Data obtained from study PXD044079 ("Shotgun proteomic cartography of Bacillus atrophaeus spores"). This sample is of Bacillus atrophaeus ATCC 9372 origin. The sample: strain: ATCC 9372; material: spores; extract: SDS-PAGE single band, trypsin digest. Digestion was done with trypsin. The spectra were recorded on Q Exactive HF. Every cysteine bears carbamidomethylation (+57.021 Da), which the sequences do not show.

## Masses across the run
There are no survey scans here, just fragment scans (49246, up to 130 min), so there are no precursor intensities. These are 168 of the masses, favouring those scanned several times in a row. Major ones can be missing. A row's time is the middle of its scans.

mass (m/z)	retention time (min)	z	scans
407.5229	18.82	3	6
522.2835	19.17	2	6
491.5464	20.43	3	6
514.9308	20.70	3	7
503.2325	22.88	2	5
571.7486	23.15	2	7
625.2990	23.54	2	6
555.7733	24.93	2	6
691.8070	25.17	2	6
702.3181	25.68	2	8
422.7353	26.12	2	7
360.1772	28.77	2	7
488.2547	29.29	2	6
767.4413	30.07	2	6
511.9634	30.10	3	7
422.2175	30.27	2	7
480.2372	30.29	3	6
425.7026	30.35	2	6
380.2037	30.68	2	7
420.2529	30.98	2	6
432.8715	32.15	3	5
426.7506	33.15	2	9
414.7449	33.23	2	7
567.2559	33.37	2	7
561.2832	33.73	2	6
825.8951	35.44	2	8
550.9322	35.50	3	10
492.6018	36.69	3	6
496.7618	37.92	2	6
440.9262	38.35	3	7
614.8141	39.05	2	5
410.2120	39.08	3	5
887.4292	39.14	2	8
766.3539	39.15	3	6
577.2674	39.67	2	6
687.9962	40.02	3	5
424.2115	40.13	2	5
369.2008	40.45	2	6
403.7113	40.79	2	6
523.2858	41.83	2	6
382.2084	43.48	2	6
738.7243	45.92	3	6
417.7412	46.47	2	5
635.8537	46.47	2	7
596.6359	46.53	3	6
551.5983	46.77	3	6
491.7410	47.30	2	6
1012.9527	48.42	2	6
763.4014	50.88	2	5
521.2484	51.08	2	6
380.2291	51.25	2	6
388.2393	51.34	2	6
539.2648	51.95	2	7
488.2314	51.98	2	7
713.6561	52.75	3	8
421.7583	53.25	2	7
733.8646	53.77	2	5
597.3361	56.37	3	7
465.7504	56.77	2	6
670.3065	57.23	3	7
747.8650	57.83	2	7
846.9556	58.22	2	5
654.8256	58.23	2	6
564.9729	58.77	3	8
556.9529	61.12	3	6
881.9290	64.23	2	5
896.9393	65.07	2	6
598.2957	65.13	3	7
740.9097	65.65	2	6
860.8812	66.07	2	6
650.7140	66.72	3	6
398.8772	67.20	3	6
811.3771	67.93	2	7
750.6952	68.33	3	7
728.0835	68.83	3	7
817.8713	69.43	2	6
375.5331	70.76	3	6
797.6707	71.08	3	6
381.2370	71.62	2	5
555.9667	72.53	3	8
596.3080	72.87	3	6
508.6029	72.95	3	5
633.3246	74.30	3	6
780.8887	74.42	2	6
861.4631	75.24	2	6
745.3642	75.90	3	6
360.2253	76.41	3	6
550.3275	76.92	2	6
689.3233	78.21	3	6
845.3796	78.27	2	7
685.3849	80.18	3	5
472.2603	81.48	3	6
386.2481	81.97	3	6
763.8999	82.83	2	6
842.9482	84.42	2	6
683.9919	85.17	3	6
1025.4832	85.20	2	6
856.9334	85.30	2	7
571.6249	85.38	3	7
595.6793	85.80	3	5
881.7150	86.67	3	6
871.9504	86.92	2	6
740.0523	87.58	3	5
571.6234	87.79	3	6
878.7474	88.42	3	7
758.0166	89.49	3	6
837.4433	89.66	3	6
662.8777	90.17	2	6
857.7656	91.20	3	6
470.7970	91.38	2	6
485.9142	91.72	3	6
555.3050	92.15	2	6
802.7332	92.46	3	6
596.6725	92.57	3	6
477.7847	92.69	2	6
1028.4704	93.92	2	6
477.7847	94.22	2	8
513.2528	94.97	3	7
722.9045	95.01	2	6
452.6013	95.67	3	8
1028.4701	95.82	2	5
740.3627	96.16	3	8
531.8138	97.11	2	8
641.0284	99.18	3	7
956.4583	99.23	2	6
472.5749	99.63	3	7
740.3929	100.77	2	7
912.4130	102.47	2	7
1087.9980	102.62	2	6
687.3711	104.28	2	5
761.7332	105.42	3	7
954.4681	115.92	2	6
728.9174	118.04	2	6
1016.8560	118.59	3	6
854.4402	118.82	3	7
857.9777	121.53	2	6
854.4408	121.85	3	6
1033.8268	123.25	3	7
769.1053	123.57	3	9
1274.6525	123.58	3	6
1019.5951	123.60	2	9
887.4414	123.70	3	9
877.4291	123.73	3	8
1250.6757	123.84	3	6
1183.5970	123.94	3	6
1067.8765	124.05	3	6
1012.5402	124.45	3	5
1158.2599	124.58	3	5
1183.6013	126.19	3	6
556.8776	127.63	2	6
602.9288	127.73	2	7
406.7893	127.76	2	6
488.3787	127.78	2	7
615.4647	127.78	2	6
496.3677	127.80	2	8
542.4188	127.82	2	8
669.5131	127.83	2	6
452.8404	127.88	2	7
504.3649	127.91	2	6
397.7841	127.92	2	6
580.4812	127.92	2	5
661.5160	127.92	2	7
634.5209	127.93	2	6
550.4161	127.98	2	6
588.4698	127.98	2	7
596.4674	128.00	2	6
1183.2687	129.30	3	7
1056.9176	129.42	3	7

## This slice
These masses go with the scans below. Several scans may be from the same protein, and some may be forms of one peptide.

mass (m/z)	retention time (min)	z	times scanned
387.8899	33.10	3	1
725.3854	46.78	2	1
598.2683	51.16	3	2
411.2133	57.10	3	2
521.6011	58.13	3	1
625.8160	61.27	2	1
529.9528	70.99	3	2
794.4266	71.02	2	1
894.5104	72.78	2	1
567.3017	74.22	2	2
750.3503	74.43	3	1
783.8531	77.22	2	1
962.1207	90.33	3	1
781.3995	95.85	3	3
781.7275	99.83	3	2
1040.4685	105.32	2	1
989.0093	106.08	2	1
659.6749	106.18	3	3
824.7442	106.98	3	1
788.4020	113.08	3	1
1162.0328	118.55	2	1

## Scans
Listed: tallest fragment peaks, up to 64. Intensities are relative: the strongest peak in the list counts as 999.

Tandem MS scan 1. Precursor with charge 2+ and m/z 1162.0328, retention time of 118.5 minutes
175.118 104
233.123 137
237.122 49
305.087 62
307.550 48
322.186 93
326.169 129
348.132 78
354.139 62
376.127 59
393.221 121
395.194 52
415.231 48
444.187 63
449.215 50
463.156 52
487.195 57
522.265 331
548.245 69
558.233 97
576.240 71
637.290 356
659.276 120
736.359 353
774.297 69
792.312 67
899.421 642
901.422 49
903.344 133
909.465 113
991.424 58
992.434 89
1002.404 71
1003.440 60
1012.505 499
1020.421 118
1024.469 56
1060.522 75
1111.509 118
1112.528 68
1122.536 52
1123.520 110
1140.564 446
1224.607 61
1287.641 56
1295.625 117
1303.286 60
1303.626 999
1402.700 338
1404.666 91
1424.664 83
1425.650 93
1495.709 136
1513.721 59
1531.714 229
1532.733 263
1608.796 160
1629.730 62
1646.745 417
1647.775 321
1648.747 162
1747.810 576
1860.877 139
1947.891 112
Possible peptides:
1) ASGCSLTDEVYQLYVDEAFR	99%
Protein: Ribonuclease (BATR1942_07150, A0ABM5LWV3)
Peak labels: y1 (175.118); internal SGC (305.087); y2 (322.186); a4 (348.132); b4 (376.127); y3 (393.221); b5 (463.156); y4 (522.265); a6 (548.245); b6-H2O (558.233); b6 (576.240); y5 (637.290); b7-H2O (659.276); y6 (736.359); b8-H2O (774.297); b8 (792.312); y7 (899.421); b9-H2O (903.344); a10 (992.434); b10-H2O (1002.404); y8 (1012.505); b10 (1020.421); y9-H2O (1122.536); y9-NH3 (1123.520); y9 (1140.564); y10 (1303.626); y11 (1402.700); y12-H2O (1513.721); y12 (1531.714); y13-NH3 (1629.730); y13 (1646.745); y14 (1747.810); y15 (1860.877)

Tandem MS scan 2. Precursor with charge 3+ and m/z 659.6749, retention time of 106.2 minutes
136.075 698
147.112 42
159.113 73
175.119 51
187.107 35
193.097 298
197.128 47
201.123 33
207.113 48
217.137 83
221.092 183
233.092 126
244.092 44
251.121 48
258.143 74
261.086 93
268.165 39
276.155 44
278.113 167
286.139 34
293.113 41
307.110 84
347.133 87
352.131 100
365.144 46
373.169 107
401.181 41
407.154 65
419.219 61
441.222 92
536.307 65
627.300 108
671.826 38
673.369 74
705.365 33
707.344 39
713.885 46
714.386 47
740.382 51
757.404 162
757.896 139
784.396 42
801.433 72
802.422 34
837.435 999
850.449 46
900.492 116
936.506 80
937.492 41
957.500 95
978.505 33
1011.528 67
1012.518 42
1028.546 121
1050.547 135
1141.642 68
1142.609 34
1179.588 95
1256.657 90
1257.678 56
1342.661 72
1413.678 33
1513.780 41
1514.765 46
Possible peptides:
1) YNSVSGLDIQVQHFLEK	99%
Protein: Ribonuclease (BATR1942_07150, A0ABM5LWV3)
Peak labels: immonium Y (136.075); y1 (147.112); y2-H2O (258.143); b2-NH3 (261.086); y2 (276.155); b2 (278.113); internal GLD (286.139); b3-H2O (347.133); b3 (365.144); internal SGLD (373.169); y4 (536.307); y5 (673.369); y12-NH3(2+) (705.365); y12(2+) (713.885); y12(2+) 13C (714.386); y13(2+) (757.404); y6-NH3 (784.396); y6 (801.433); y15(2+) (850.449); y7 (900.492); y8-NH3 (1011.528); y8 (1028.546); y9 (1141.642); y10 (1256.657); y13 (1513.780)
Likely also present: GYMLTAYENVPLWHER, 3+, precursor 660.32. Ions: y1 (175.119); b2 (221.092); b3 (352.131); y3 (441.222); y4 (627.300); y5 (740.382); y6 (837.435); y7 (936.506); y8 (1050.547); y9 (1179.588)

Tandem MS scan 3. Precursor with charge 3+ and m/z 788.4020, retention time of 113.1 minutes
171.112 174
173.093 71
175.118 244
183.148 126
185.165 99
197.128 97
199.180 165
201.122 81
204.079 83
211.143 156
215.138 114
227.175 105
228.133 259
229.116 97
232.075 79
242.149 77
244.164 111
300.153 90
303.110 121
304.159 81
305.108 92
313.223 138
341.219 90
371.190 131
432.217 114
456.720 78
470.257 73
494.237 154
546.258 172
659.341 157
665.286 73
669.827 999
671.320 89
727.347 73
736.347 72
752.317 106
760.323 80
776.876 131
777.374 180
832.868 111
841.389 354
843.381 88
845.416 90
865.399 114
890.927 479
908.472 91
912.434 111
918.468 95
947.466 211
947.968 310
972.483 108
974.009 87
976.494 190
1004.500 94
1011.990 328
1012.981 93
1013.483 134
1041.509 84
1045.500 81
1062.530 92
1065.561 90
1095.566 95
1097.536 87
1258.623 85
Possible peptides:
1) VAGIEIVEVDPTLDFRDMTSR	99%
Protein: Formimidoylglutamase (BATR1942_17730, A0ABM5M2T2)
Peak labels: b2 (171.112); y1 (175.118); internal TL-H2O (197.128); internal VE-CO (201.122); internal TL (215.138); b3 (228.133); internal VE (229.116); internal AGI (242.149); internal GIE (300.153); a4 (313.223); b4 (341.219); internal AGIE (371.190); y7(2+) (456.720); b5 (470.257); y4 (494.237); y11(2+) (669.827); y12(2+) (727.347); y13(2+) (776.876); y13(2+) 13C (777.374); y14-NH3(2+) (832.868); y14(2+) (841.389); y15(2+) (890.927); y7 (912.434); y16(2+) (947.466); y16(2+) 13C (947.968); y17(2+) (1011.990)

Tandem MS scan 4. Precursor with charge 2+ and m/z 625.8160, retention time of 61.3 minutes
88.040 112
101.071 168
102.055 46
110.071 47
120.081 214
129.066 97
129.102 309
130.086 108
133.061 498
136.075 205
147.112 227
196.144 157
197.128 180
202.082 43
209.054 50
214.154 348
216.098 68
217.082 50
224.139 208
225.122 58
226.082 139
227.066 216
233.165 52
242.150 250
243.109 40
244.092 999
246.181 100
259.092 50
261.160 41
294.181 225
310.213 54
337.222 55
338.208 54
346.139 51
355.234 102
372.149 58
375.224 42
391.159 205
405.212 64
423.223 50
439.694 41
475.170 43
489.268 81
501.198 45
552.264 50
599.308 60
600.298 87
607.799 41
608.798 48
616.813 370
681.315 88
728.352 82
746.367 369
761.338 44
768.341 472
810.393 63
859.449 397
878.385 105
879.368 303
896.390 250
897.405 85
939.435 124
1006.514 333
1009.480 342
Possible peptides:
1) QLIQSEEEFK	99%
Protein: Bacillithiol system redox-active protein YtxJ (BATR1942_12690, A0ABN3ZGP4)
Peak labels: a1 (101.071); immonium E (102.055); immonium F (120.081); y1-H2O (129.102); y1-NH3 (130.086); y1 (147.112); a2 (214.154); internal QS (216.098); internal SE (217.082); b2-H2O (224.139); b2-NH3 (225.122); b2 (242.150); internal EE (259.092); y2 (294.181); b3-H2O (337.222); b3-NH3 (338.208); b3 (355.234); y3-H2O (405.212); y3 (423.223); y7-H2O(2+) (439.694); internal SEEE (475.170); y4 (552.264); prec-H2O(2+) (616.813); y5 (681.315); y6 (768.341); b7-H2O (810.393); y7-H2O (878.385); y7-NH3 (879.368); y7 (896.390); b8-H2O (939.435); y8 (1009.480)
Likely also present: DQFLEQNEVK, 2+, precursor 625.31. Ions: b2 (244.092); y2 (246.181); y3 (375.224); b3 (391.159); y4 (489.268); y6 (746.367); y7 (859.449); y8 (1006.514)

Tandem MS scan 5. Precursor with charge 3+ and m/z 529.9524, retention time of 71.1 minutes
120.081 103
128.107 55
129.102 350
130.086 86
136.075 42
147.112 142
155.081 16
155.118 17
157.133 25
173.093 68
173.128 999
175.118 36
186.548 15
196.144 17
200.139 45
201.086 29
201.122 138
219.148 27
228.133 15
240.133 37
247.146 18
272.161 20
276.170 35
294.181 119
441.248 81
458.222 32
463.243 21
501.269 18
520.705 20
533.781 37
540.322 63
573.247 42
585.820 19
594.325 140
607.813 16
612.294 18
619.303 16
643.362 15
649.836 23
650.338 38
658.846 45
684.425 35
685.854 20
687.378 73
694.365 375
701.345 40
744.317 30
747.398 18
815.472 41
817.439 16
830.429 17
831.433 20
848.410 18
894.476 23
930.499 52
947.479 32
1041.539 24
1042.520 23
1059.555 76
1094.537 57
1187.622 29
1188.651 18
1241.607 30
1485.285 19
Possible peptides:
1) SIAEKEDKFVFFK	99%
Protein: Bacillithiol system redox-active protein YtxJ (BATR1942_12690, A0ABN3ZGP4)
Peak labels: immonium F (120.081); y1-H2O (129.102); y1-NH3 (130.086); y1 (147.112); internal AE-CO (173.093); a2 (173.128); internal AE (201.086); b2 (201.122); internal FV-CO (219.148); internal FV (247.146); b3 (272.161); y2-H2O (276.170); y2 (294.181); y3 (441.248); internal AEKE (458.222); y11(3+) (463.243); internal KEDK (501.269); y4 (540.322); y9-NH3(2+) (585.820); y9(2+) (594.325); y10-H2O(2+) (649.836); y10-NH3(2+) (650.338); y10(2+) (658.846); y11-NH3(2+) (685.854); y5 (687.378); y11(2+) (694.365); y6 (815.472); y7 (930.499); y8-H2O (1041.539); y8-NH3 (1042.520); y8 (1059.555)

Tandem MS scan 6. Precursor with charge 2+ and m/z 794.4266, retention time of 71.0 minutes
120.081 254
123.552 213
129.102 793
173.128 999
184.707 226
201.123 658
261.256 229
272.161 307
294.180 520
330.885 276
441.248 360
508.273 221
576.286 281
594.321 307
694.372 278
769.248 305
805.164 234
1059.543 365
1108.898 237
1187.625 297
The same neutral mass as scan 5, in a different charge state and at about the same time. Recurring here: that scan's b2, b3, y2, y3, y8, y9(2+) and y11(2+).
Possible peptides:
1) SIAEKEDKFVFFK	99%
Protein: Bacillithiol system redox-active protein YtxJ (BATR1942_12690, A0ABN3ZGP4)
Peak labels: immonium F (120.081); y1-H2O (129.102); a2 (173.128); b2 (201.123); b3 (272.161); y2 (294.180); y3 (441.248); y9(2+) (594.321); y11(2+) (694.372); y8 (1059.543); y9 (1187.625)

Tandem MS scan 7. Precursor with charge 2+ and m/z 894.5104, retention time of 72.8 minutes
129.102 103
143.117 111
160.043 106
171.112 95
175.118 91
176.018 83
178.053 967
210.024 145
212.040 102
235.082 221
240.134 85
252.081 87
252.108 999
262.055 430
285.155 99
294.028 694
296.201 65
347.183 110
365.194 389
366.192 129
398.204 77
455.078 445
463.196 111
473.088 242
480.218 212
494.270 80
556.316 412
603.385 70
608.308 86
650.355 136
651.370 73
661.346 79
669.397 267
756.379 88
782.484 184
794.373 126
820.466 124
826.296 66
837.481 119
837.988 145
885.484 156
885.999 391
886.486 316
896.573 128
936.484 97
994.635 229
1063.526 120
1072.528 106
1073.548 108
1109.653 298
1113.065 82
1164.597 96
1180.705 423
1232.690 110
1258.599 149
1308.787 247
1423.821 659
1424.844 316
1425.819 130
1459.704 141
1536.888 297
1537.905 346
Possible peptides:
1) NHIDKADVLLLGPQVR	99%
Protein: PTS system lichenan-specific transporter subunit IIB (BATR1942_17250, A0ABN3ZEJ8)
Peak labels: internal LG-CO (143.117); internal LG (171.112); y1 (175.118); b2-NH3 (235.082); b2 (252.108); b3-H2O (347.183); b3 (365.194); b4-NH3 (463.196); b4 (480.218); internal HIDK (494.270); y5 (556.316); b5 (608.308); b6-H2O (661.346); y6 (669.397); y7 (782.484); b7 (794.373); y15(2+) (837.481); y15(2+) 13C (837.988); prec-H2O(2+) (885.484); prec-NH3(2+) (885.999); y9 (994.635); y10 (1109.653); y11 (1180.705); b11 (1232.690); y12 (1308.787); y13 (1423.821); y14 (1536.888)

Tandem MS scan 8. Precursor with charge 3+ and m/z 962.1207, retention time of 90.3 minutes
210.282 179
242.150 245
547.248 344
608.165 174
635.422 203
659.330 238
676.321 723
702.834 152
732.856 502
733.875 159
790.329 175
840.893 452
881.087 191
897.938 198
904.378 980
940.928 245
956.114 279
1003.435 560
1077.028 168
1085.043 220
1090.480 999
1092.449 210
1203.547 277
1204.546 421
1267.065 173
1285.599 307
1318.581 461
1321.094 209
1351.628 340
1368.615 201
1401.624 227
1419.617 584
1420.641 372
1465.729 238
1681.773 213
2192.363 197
Possible peptides:
1) TKDSMRQDELFITDLSVNQDNEER isolated at M+1	90%
Protein: Ribonuclease (BATR1942_07150, A0ABM5LWV3)
Peak labels: y4 (547.248); b11(2+) (676.321); b12(2+) (732.856); y6 (790.329); b14(2+) (840.893); y7 (904.378); prec-NH3(3+) (956.114); y8 (1003.435); y9 (1090.480); y10 (1203.547); b10 (1204.546); y11 (1318.581); b11 (1351.628); y12-H2O (1401.624); y12 (1419.617)

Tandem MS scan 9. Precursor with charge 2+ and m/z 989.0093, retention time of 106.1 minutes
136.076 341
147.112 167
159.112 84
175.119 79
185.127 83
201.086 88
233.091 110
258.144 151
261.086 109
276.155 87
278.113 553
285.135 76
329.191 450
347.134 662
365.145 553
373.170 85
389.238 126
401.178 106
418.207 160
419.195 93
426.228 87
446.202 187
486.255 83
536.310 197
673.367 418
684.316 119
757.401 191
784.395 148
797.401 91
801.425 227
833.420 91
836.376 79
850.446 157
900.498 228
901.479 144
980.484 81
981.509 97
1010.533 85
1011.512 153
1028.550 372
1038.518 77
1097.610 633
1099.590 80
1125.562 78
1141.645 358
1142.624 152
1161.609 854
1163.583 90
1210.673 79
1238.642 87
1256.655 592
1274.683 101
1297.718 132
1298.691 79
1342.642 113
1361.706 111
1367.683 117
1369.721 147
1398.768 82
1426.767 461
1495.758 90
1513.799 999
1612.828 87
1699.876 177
The same neutral mass as scan 2, at another charge and at about the same time. Shared peaks include scan 2's y6, y7, y8, y9, y10, y13, y13(2+) and y15(2+).
Possible peptides:
1) YNSVSGLDIQVQHFLEK	99%
Protein: Ribonuclease (BATR1942_07150, A0ABM5LWV3)
Peak labels: immonium Y (136.076); y1 (147.112); y2-H2O (258.144); b2-NH3 (261.086); y2 (276.155); b2 (278.113); internal HF (285.135); b3-H2O (347.134); b3 (365.145); internal SGLD (373.170); y3 (389.238); b4-H2O (446.202); y4 (536.310); y5 (673.367); y13(2+) (757.401); y6-NH3 (784.395); y6 (801.425); b8 (836.376); y15(2+) (850.446); y7 (900.498); prec-NH3(2+) (980.484); y8-H2O (1010.533); y8-NH3 (1011.512); y8 (1028.550); y9 (1141.645); y10-H2O (1238.642); y10 (1256.655); y12 (1426.767); y13 (1513.799)

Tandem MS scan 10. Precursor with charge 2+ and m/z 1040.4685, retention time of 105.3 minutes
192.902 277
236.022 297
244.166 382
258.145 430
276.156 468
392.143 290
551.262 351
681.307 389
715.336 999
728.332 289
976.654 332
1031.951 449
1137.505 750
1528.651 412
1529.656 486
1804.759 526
Possible peptides:
1) RLSENDQFFFDEFEEK	90%
Protein: Ribonuclease (BATR1942_07150, A0ABM5LWV3)
Peak labels: y2-H2O (258.145); y2 (276.156); internal FDE (392.143); y5 (681.307); b6 (715.336); prec-NH3(2+) (1031.951); b12 (1528.651); b12 13C (1529.656); b14 (1804.759)

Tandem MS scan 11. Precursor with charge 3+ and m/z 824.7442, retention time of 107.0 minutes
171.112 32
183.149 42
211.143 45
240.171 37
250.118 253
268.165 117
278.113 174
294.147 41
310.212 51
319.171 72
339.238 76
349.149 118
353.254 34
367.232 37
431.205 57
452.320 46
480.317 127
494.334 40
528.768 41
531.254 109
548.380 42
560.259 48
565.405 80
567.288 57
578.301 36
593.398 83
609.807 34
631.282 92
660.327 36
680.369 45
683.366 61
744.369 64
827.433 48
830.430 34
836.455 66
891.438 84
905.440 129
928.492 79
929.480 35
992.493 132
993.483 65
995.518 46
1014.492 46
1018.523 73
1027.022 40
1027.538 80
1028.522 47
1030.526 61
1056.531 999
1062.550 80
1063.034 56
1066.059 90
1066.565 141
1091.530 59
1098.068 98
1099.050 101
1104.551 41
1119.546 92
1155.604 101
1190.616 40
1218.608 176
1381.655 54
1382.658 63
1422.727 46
Possible peptides:
1) NYAASLVRDEVYVTFLAEHM[Oxidation]K	99%
Protein: Ribonuclease (BATR1942_07150, A0ABM5LWV3)
Peak labels: a2 (250.118); b2 (278.113); y2 (294.147); b3 (349.149); y3 (431.205); y5-CH4SO (567.288); b11(2+) (609.807); y5 (631.282); y6-CH4SO (680.369); y6 (744.369); y7-CH4SO (827.433); y7 (891.438); y8-CH4SO (928.492); y8 (992.493); y17(2+) (1027.022); y18(2+) (1062.550); y19-CH4SO(2+) (1066.059); y19-CH4SO(2+) 13C (1066.565); y19(2+) (1098.068); b10 (1119.546); a11 (1190.616); b11 (1218.608); b12 (1381.655); b12 13C (1382.658)

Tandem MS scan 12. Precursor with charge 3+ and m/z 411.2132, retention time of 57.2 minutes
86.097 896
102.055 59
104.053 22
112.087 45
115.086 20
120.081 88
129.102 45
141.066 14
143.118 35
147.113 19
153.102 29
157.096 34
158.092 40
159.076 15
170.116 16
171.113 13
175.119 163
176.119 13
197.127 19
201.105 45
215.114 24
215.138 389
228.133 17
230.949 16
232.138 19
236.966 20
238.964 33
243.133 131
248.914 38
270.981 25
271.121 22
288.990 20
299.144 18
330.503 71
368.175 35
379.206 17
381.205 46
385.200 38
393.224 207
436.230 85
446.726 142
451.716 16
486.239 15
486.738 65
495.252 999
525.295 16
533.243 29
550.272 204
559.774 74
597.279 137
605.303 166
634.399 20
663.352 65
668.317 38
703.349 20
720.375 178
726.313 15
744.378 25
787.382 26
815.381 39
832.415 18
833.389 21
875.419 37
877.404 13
Possible peptides:
1) IEPMRPDAFR	99%
Protein: Ribonuclease (BATR1942_07150, A0ABM5LWV3)
Peak labels: immonium L/I (86.097); immonium E (102.055); immonium M (104.053); immonium R-NH3 (112.087); immonium F (120.081); y1-NH3 (158.092); y1 (175.119); a2 (215.138); b2 (243.133); y8(3+) (330.503); y6(2+) (381.205); internal PMR (385.200); y3 (393.224); y7(2+) (446.726); y8-NH3(2+) (486.738); y8(2+) (495.252); y9(2+) (559.774); internal PMRPD (597.279); y5 (605.303); internal PMRPDA (668.317); y6-NH3 (744.378); y7-NH3 (875.419)
Likely also present: VGINGFGR, 2+, precursor 410.23. Ions: b2 (157.096); y2 (232.138); y3 (379.206); y4 (436.230); y5 (550.272); y6 (663.352); y7 (720.375)

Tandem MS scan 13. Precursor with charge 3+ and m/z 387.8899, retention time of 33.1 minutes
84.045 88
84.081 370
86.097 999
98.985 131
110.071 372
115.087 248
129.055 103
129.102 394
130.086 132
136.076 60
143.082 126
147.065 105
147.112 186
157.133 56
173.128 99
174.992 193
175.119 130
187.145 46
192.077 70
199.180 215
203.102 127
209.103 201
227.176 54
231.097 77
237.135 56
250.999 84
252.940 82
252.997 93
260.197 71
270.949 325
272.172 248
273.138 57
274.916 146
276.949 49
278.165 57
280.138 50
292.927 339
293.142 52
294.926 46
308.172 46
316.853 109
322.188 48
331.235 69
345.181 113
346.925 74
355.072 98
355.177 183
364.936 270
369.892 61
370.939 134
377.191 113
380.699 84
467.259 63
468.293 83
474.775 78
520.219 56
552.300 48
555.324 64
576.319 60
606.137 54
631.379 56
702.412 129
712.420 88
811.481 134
Possible peptides:
1) AAAHVMLHALK	99%
Protein: Formimidoylglutamase (BATR1942_17730, A0ABM5M2T2)
Peak labels: immonium K-NH3 (84.081); immonium L/I (86.097); immonium H (110.071); a2 (115.087); y1-H2O (129.102); y1-NH3 (130.086); b2 (143.082); y1 (147.112); y2 (260.197); internal AAH (280.138); internal AHV (308.172); y8(3+) (316.853); internal LHA (322.188); y3 (331.235); y4 (468.293); y8(2+) (474.775); y6 (712.420); y7 (811.481)

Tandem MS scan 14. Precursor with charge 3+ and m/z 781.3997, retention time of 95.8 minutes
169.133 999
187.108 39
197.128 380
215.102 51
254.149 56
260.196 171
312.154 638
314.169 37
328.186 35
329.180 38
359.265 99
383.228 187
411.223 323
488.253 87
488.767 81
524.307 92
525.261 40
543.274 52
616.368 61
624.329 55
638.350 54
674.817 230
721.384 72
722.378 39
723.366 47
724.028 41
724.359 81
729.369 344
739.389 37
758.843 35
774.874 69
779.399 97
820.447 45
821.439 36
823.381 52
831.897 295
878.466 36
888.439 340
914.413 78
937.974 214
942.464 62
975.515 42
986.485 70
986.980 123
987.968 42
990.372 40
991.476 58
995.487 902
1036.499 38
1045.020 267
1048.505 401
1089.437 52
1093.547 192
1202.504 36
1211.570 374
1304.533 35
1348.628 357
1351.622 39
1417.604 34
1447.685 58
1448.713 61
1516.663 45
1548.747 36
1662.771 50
Possible peptides:
1) GVPVDVINTVHYGTCNGAEVLK	99%
Protein: PTS system lichenan-specific transporter subunit IIB (BATR1942_17250, A0ABN3ZEJ8)
Peak labels: internal VP-CO (169.133); internal VD-CO (187.108); internal VP (197.128); internal VD (215.102); b3 (254.149); y2 (260.196); internal PVD (312.154); internal VDV (314.169); internal DVI (328.186); internal INT (329.180); y3 (359.265); internal VPVD (411.223); internal PVDVI (524.307); y6 (616.368); internal PVDVIN (638.350); y12(2+) (674.817); y20(3+) (729.369); y14(2+) (774.874); y15-NH3(2+) (823.381); y15(2+) (831.897); b9-NH3 (878.466); y16(2+) (888.439); y17(2+) (937.974); y18-H2O(2+) (986.485); y18-NH3(2+) (986.980); y18(2+) (995.487); y19-NH3(2+) (1036.499); y19(2+) (1045.020); y10 (1048.505); y20(2+) (1093.547); y11 (1211.570); y12 (1348.628); y13 (1447.685); y14 (1548.747)

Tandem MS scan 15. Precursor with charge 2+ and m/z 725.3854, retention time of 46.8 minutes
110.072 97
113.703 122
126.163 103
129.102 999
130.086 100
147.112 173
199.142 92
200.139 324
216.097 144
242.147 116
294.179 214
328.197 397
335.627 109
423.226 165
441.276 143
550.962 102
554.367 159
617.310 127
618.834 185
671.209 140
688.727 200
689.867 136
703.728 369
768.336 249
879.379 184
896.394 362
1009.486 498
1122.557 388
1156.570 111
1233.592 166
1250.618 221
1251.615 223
Relative to scan 4, the neutral mass is about 199.14 Da heavier. Shared peaks include that scan's y1, y2, y3, y6, y7 and y8. Moved by the same mass: scan 4's b3 to 554.367 (b5 here).
Possible peptides:
1) AKQLIQSEEEFK	99%
Protein: Bacillithiol system redox-active protein YtxJ (BATR1942_12690, A0ABN3ZGP4)
Peak labels: y1-H2O (129.102); y1-NH3 (130.086); y1 (147.112); b2 (200.139); internal QS (216.097); internal QL (242.147); y2 (294.179); b3 (328.197); y3 (423.226); b4 (441.276); b5 (554.367); y10-NH3(2+) (617.310); y11(2+) (689.867); y6 (768.336); y7-NH3 (879.379); y7 (896.394); y8 (1009.486); y9 (1122.557); b10 (1156.570); y10-NH3 (1233.592); y10 (1250.618); y10 13C (1251.615)

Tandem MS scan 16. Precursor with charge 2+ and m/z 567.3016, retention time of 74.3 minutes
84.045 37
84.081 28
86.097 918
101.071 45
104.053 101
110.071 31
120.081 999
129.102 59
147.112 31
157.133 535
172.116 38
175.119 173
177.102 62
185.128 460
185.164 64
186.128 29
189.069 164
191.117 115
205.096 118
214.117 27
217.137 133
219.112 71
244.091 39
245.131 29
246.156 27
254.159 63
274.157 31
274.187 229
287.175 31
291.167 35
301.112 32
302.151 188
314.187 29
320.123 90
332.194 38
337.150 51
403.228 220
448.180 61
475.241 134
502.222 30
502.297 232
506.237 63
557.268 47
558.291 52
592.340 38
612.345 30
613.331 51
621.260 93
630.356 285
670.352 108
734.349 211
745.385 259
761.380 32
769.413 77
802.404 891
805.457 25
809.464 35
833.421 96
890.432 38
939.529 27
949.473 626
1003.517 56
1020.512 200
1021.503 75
Possible peptides:
1) LAFGDQVEVR	99%
Protein: Ribonuclease (BATR1942_07150, A0ABM5LWV3)
Peak labels: immonium E-H2O (84.045); immonium L/I (86.097); immonium Q (101.071); immonium F (120.081); a2 (157.133); y1 (175.119); internal FG-CO (177.102); b2 (185.128); internal AF-CO (191.117); internal FG (205.096); internal AF (219.112); internal DQ (244.091); y2 (274.187); internal GDQ (301.112); b3-H2O (314.187); internal FGD (320.123); b3 (332.194); y3 (403.228); internal FGDQ (448.180); y8(2+) (475.241); y4 (502.297); prec-H2O(2+) (558.291); y5-H2O (612.345); y5-NH3 (613.331); y5 (630.356); y6 (745.385); y7 (802.404); y8 (949.473); y9 (1020.512)

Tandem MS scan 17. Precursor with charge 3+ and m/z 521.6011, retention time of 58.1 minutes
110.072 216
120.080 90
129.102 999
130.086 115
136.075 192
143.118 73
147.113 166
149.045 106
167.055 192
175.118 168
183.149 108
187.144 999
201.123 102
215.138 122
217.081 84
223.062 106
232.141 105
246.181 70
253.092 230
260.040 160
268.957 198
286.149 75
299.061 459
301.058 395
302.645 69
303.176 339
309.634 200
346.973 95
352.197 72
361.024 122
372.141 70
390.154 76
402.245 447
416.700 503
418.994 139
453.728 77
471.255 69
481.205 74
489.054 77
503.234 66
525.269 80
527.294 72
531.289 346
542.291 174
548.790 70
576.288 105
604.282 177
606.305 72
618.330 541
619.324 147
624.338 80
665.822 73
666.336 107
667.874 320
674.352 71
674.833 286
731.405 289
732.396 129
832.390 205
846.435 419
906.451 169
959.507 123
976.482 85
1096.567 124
Possible peptides:
1) TIHDHIDLSEVAGR	99%
Protein: Ribonuclease (BATR1942_07150, A0ABM5LWV3)
Peak labels: immonium H (110.072); y1 (175.118); a2 (187.144); internal LS (201.123); b2 (215.138); internal SE (217.081); y2 (232.141); internal HD (253.092); y3-NH3 (286.149); b5(2+) (302.645); y3 (303.176); b3 (352.197); internal HDH (390.154); y4 (402.245); b7(2+) (416.700); y9-H2O(2+) (471.255); internal DHID (481.205); internal IHDH (503.234); y5 (531.289); y10(2+) (548.790); a5 (576.288); b5 (604.282); y11(2+) (606.305); y12-H2O(2+) (665.822); b12(2+) (666.336); y12(2+) (674.833); y7 (731.405); b7 (832.390); y8 (846.435); y9 (959.507); y10 (1096.567)

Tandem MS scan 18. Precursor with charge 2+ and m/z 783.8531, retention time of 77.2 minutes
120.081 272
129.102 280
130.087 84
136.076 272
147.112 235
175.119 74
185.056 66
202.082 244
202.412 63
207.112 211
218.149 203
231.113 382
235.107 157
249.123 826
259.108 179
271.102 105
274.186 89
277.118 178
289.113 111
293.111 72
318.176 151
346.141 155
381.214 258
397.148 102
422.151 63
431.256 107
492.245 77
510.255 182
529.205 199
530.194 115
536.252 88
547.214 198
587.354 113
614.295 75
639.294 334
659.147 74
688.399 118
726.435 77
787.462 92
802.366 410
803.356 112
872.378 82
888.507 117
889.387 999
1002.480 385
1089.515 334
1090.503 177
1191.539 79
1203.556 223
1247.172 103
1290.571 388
Possible peptides:
1) EFSNSLSYEEYAK	99%
Protein: Formimidoylglutamase (BATR1942_17730, A0ABM5M2T2)
Peak labels: immonium F (120.081); y1-H2O (129.102); y1-NH3 (130.087); immonium Y (136.076); y1 (147.112); internal SN (202.082); internal FS-CO (207.112); y2 (218.149); internal FS (235.107); a2 (249.123); b2-H2O (259.108); internal SNS-H2O (271.102); b2 (277.118); internal SNS (289.113); internal YE (293.111); b3-H2O (346.141); y3 (381.214); y4-H2O (492.245); y4 (510.255); y9-H2O(2+) (536.252); b5-H2O (547.214); y5 (639.294); y6 (802.366); y7-NH3 (872.378); y7 (889.387); y8 (1002.480); y9 (1089.515); y10 (1203.556); y11 (1290.571)

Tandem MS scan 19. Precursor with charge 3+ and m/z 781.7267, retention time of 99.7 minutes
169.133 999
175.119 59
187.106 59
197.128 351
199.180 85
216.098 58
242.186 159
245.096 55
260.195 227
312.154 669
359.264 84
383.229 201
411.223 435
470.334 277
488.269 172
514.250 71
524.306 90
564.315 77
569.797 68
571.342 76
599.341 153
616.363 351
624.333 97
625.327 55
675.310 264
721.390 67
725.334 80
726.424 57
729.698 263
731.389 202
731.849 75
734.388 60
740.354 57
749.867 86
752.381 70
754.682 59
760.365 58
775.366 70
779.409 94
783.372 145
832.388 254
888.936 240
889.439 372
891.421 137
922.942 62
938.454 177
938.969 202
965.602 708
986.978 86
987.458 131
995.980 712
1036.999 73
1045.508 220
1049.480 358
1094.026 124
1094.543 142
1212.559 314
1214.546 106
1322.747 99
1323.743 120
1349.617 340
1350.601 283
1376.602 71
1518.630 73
Relative to scan 14, this peptide measures about 0.98 Da heavier. Shared peaks include that scan's y2, y3 and y6. Moved by the same mass, divided by the ion's charge: scan 14's y10 to 1049.480, y11 to 1212.559, y12 to 1349.617, y12(2+) to 675.310, y14(2+) to 775.366.
Possible peptides:
1) GVPVDVINTVHYGTCN[Deamidated]GAEVLK	99%
Protein: PTS system lichenan-specific transporter subunit IIB (BATR1942_17250, A0ABN3ZEJ8)
Peak labels: y2-H2O (242.186); y2 (260.195); internal PVD (312.154); y3 (359.264); internal VPVD (411.223); internal PVDVI (524.306); y6-NH3 (599.341); y6 (616.363); y12(2+) (675.310); y20(3+) (729.698); y7 (731.389); y14(2+) (775.366); y15(2+) (832.388); y16(2+) (888.936); y16(2+) 13C (889.439); y8 (891.421); y17(2+) (938.454); y18-H2O(2+) (986.978); y18-NH3(2+) (987.458); y18(2+) (995.980); y19-NH3(2+) (1036.999); y19(2+) (1045.508); y10 (1049.480); y20(2+) (1094.026); y11 (1212.559); y12 (1349.617)

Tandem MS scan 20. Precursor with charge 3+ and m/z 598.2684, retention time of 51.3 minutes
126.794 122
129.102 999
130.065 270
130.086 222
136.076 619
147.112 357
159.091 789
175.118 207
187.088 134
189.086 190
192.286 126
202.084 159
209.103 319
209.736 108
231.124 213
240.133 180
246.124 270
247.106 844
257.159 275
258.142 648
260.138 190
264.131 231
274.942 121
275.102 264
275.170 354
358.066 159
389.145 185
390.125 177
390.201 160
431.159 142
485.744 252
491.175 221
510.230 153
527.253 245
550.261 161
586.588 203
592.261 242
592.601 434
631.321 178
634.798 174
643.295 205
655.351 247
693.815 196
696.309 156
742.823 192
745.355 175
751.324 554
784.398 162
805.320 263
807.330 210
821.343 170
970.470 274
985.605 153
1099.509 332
Possible peptides:
1) QYDTWEWEKHDQK	99%
Protein: Ribonuclease (BATR1942_07150, A0ABM5LWV3)
Peak labels: y1-H2O (129.102); y1-NH3 (130.086); immonium Y (136.076); y1 (147.112); immonium W (159.091); y3-NH3(2+) (187.088); y2-H2O (257.159); y2-NH3 (258.142); y4(2+) (264.131); b2-NH3 (275.102); y2 (275.170); b3-H2O (389.145); b3-NH3 (390.125); y3 (390.201); y7(2+) (485.744); b4-NH3 (491.175); y4-NH3 (510.230); y4 (527.253); y8(2+) (550.261); prec-H2O(3+) (592.261); prec-NH3(3+) (592.601); y9-NH3(2+) (634.798); y9(2+) (643.295); y5 (655.351); y10(2+) (693.815); y11-NH3(2+) (742.823); y6 (784.398); b6-H2O (805.320); y7 (970.470); y8 (1099.509)

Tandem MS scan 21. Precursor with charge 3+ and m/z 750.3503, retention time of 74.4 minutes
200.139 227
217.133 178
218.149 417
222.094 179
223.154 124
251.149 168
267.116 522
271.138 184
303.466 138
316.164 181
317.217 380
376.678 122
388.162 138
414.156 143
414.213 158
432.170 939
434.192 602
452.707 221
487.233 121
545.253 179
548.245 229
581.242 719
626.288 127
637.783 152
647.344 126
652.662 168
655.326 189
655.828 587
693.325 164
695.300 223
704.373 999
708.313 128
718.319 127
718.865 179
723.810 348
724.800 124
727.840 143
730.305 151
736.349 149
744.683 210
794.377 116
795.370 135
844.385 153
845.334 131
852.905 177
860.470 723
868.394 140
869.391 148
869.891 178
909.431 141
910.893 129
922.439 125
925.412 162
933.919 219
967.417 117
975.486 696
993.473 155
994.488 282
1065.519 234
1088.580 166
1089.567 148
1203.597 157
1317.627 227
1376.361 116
Possible peptides:
1) MYHLYSHNDLDGVGCGIVAK	90%
Protein: Ribonuclease (BATR1942_07150, A0ABM5LWV3)
Peak labels: y2-H2O (200.139); y2 (218.149); internal HL-CO (223.154); internal HL (251.149); a2 (267.116); y3 (317.217); internal YSH (388.162); b3-H2O (414.156); internal YHL (414.213); b3 (432.170); b4 (545.253); b9(2+) (581.242); b10(2+) (637.783); y6 (647.344); b11(2+) (695.300); y7 (704.373); b5 (708.313); y14-H2O(2+) (718.865); b12(2+) (723.810); prec-NH3(3+) (744.683); y16-NH3(2+) (844.385); y16(2+) (852.905); y9 (860.470); y17(2+) (909.431); y10 (975.486); y11 (1088.580); y12 (1203.597); y13 (1317.627)

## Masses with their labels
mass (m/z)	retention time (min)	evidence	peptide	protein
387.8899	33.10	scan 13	AAAHVMLHALK	Formimidoylglutamase (A0ABM5M2T2)
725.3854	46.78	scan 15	AKQLIQSEEEFK	Bacillithiol system redox-active protein YtxJ (A0ABN3ZGP4)
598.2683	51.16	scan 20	QYDTWEWEKHDQK	Ribonuclease (A0ABM5LWV3)
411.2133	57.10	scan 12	IEPMRPDAFR	Ribonuclease (A0ABM5LWV3)
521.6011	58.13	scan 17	TIHDHIDLSEVAGR	Ribonuclease (A0ABM5LWV3)
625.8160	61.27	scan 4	QLIQSEEEFK	Bacillithiol system redox-active protein YtxJ (A0ABN3ZGP4)
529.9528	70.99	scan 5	SIAEKEDKFVFFK	Bacillithiol system redox-active protein YtxJ (A0ABN3ZGP4)
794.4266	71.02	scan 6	SIAEKEDKFVFFK	Bacillithiol system redox-active protein YtxJ (A0ABN3ZGP4)
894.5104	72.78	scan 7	NHIDKADVLLLGPQVR	PTS system lichenan-specific transporter subunit IIB (A0ABN3ZEJ8)
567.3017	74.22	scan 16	LAFGDQVEVR	Ribonuclease (A0ABM5LWV3)
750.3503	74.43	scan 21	MYHLYSHNDLDGVGCGIVAK	Ribonuclease (A0ABM5LWV3)
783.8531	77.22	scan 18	EFSNSLSYEEYAK	Formimidoylglutamase (A0ABM5M2T2)
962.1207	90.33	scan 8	TKDSMRQDELFITDLSVNQDNEER isolated at M+1	Ribonuclease (A0ABM5LWV3)
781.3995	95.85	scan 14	GVPVDVINTVHYGTCNGAEVLK	PTS system lichenan-specific transporter subunit IIB (A0ABN3ZEJ8)
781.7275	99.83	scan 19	GVPVDVINTVHYGTCN[Deamidated]GAEVLK	PTS system lichenan-specific transporter subunit IIB (A0ABN3ZEJ8)
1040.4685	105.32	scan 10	RLSENDQFFFDEFEEK	Ribonuclease (A0ABM5LWV3)
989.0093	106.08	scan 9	YNSVSGLDIQVQHFLEK	Ribonuclease (A0ABM5LWV3)
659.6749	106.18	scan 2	YNSVSGLDIQVQHFLEK	Ribonuclease (A0ABM5LWV3)
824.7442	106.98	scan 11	NYAASLVRDEVYVTFLAEHM[Oxidation]K	Ribonuclease (A0ABM5LWV3)
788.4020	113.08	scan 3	VAGIEIVEVDPTLDFRDMTSR	Formimidoylglutamase (A0ABM5M2T2)
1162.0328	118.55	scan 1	ASGCSLTDEVYQLYVDEAFR	Ribonuclease (A0ABM5LWV3)

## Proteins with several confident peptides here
- Scans 1, 2, 8, 9, 10, 11, 12, 16, 17, 20 and 21: 10 peptides of Ribonuclease (BATR1942_07150, A0ABM5LWV3). These scans cover residues 1-71, 143-155, 179-194, 264-277, 286-315 and 372-392 of its 399 residues.
- Scans 3, 13 and 18: 3 peptides of Formimidoylglutamase (BATR1942_17730, A0ABM5M2T2). These scans cover residues 190-202 and 280-311 of its 324 residues.
- Scans 4, 5, 6 and 15: 3 peptides of Bacillithiol system redox-active protein YtxJ (BATR1942_12690, A0ABN3ZGP4). These scans cover residues 2-26 of its 108 residues.
- Scans 7, 14 and 19: 2 peptides of PTS system lichenan-specific transporter subunit IIB (BATR1942_17250, A0ABN3ZEJ8). These scans cover residues 43-58 and 72-93 of its 102 residues.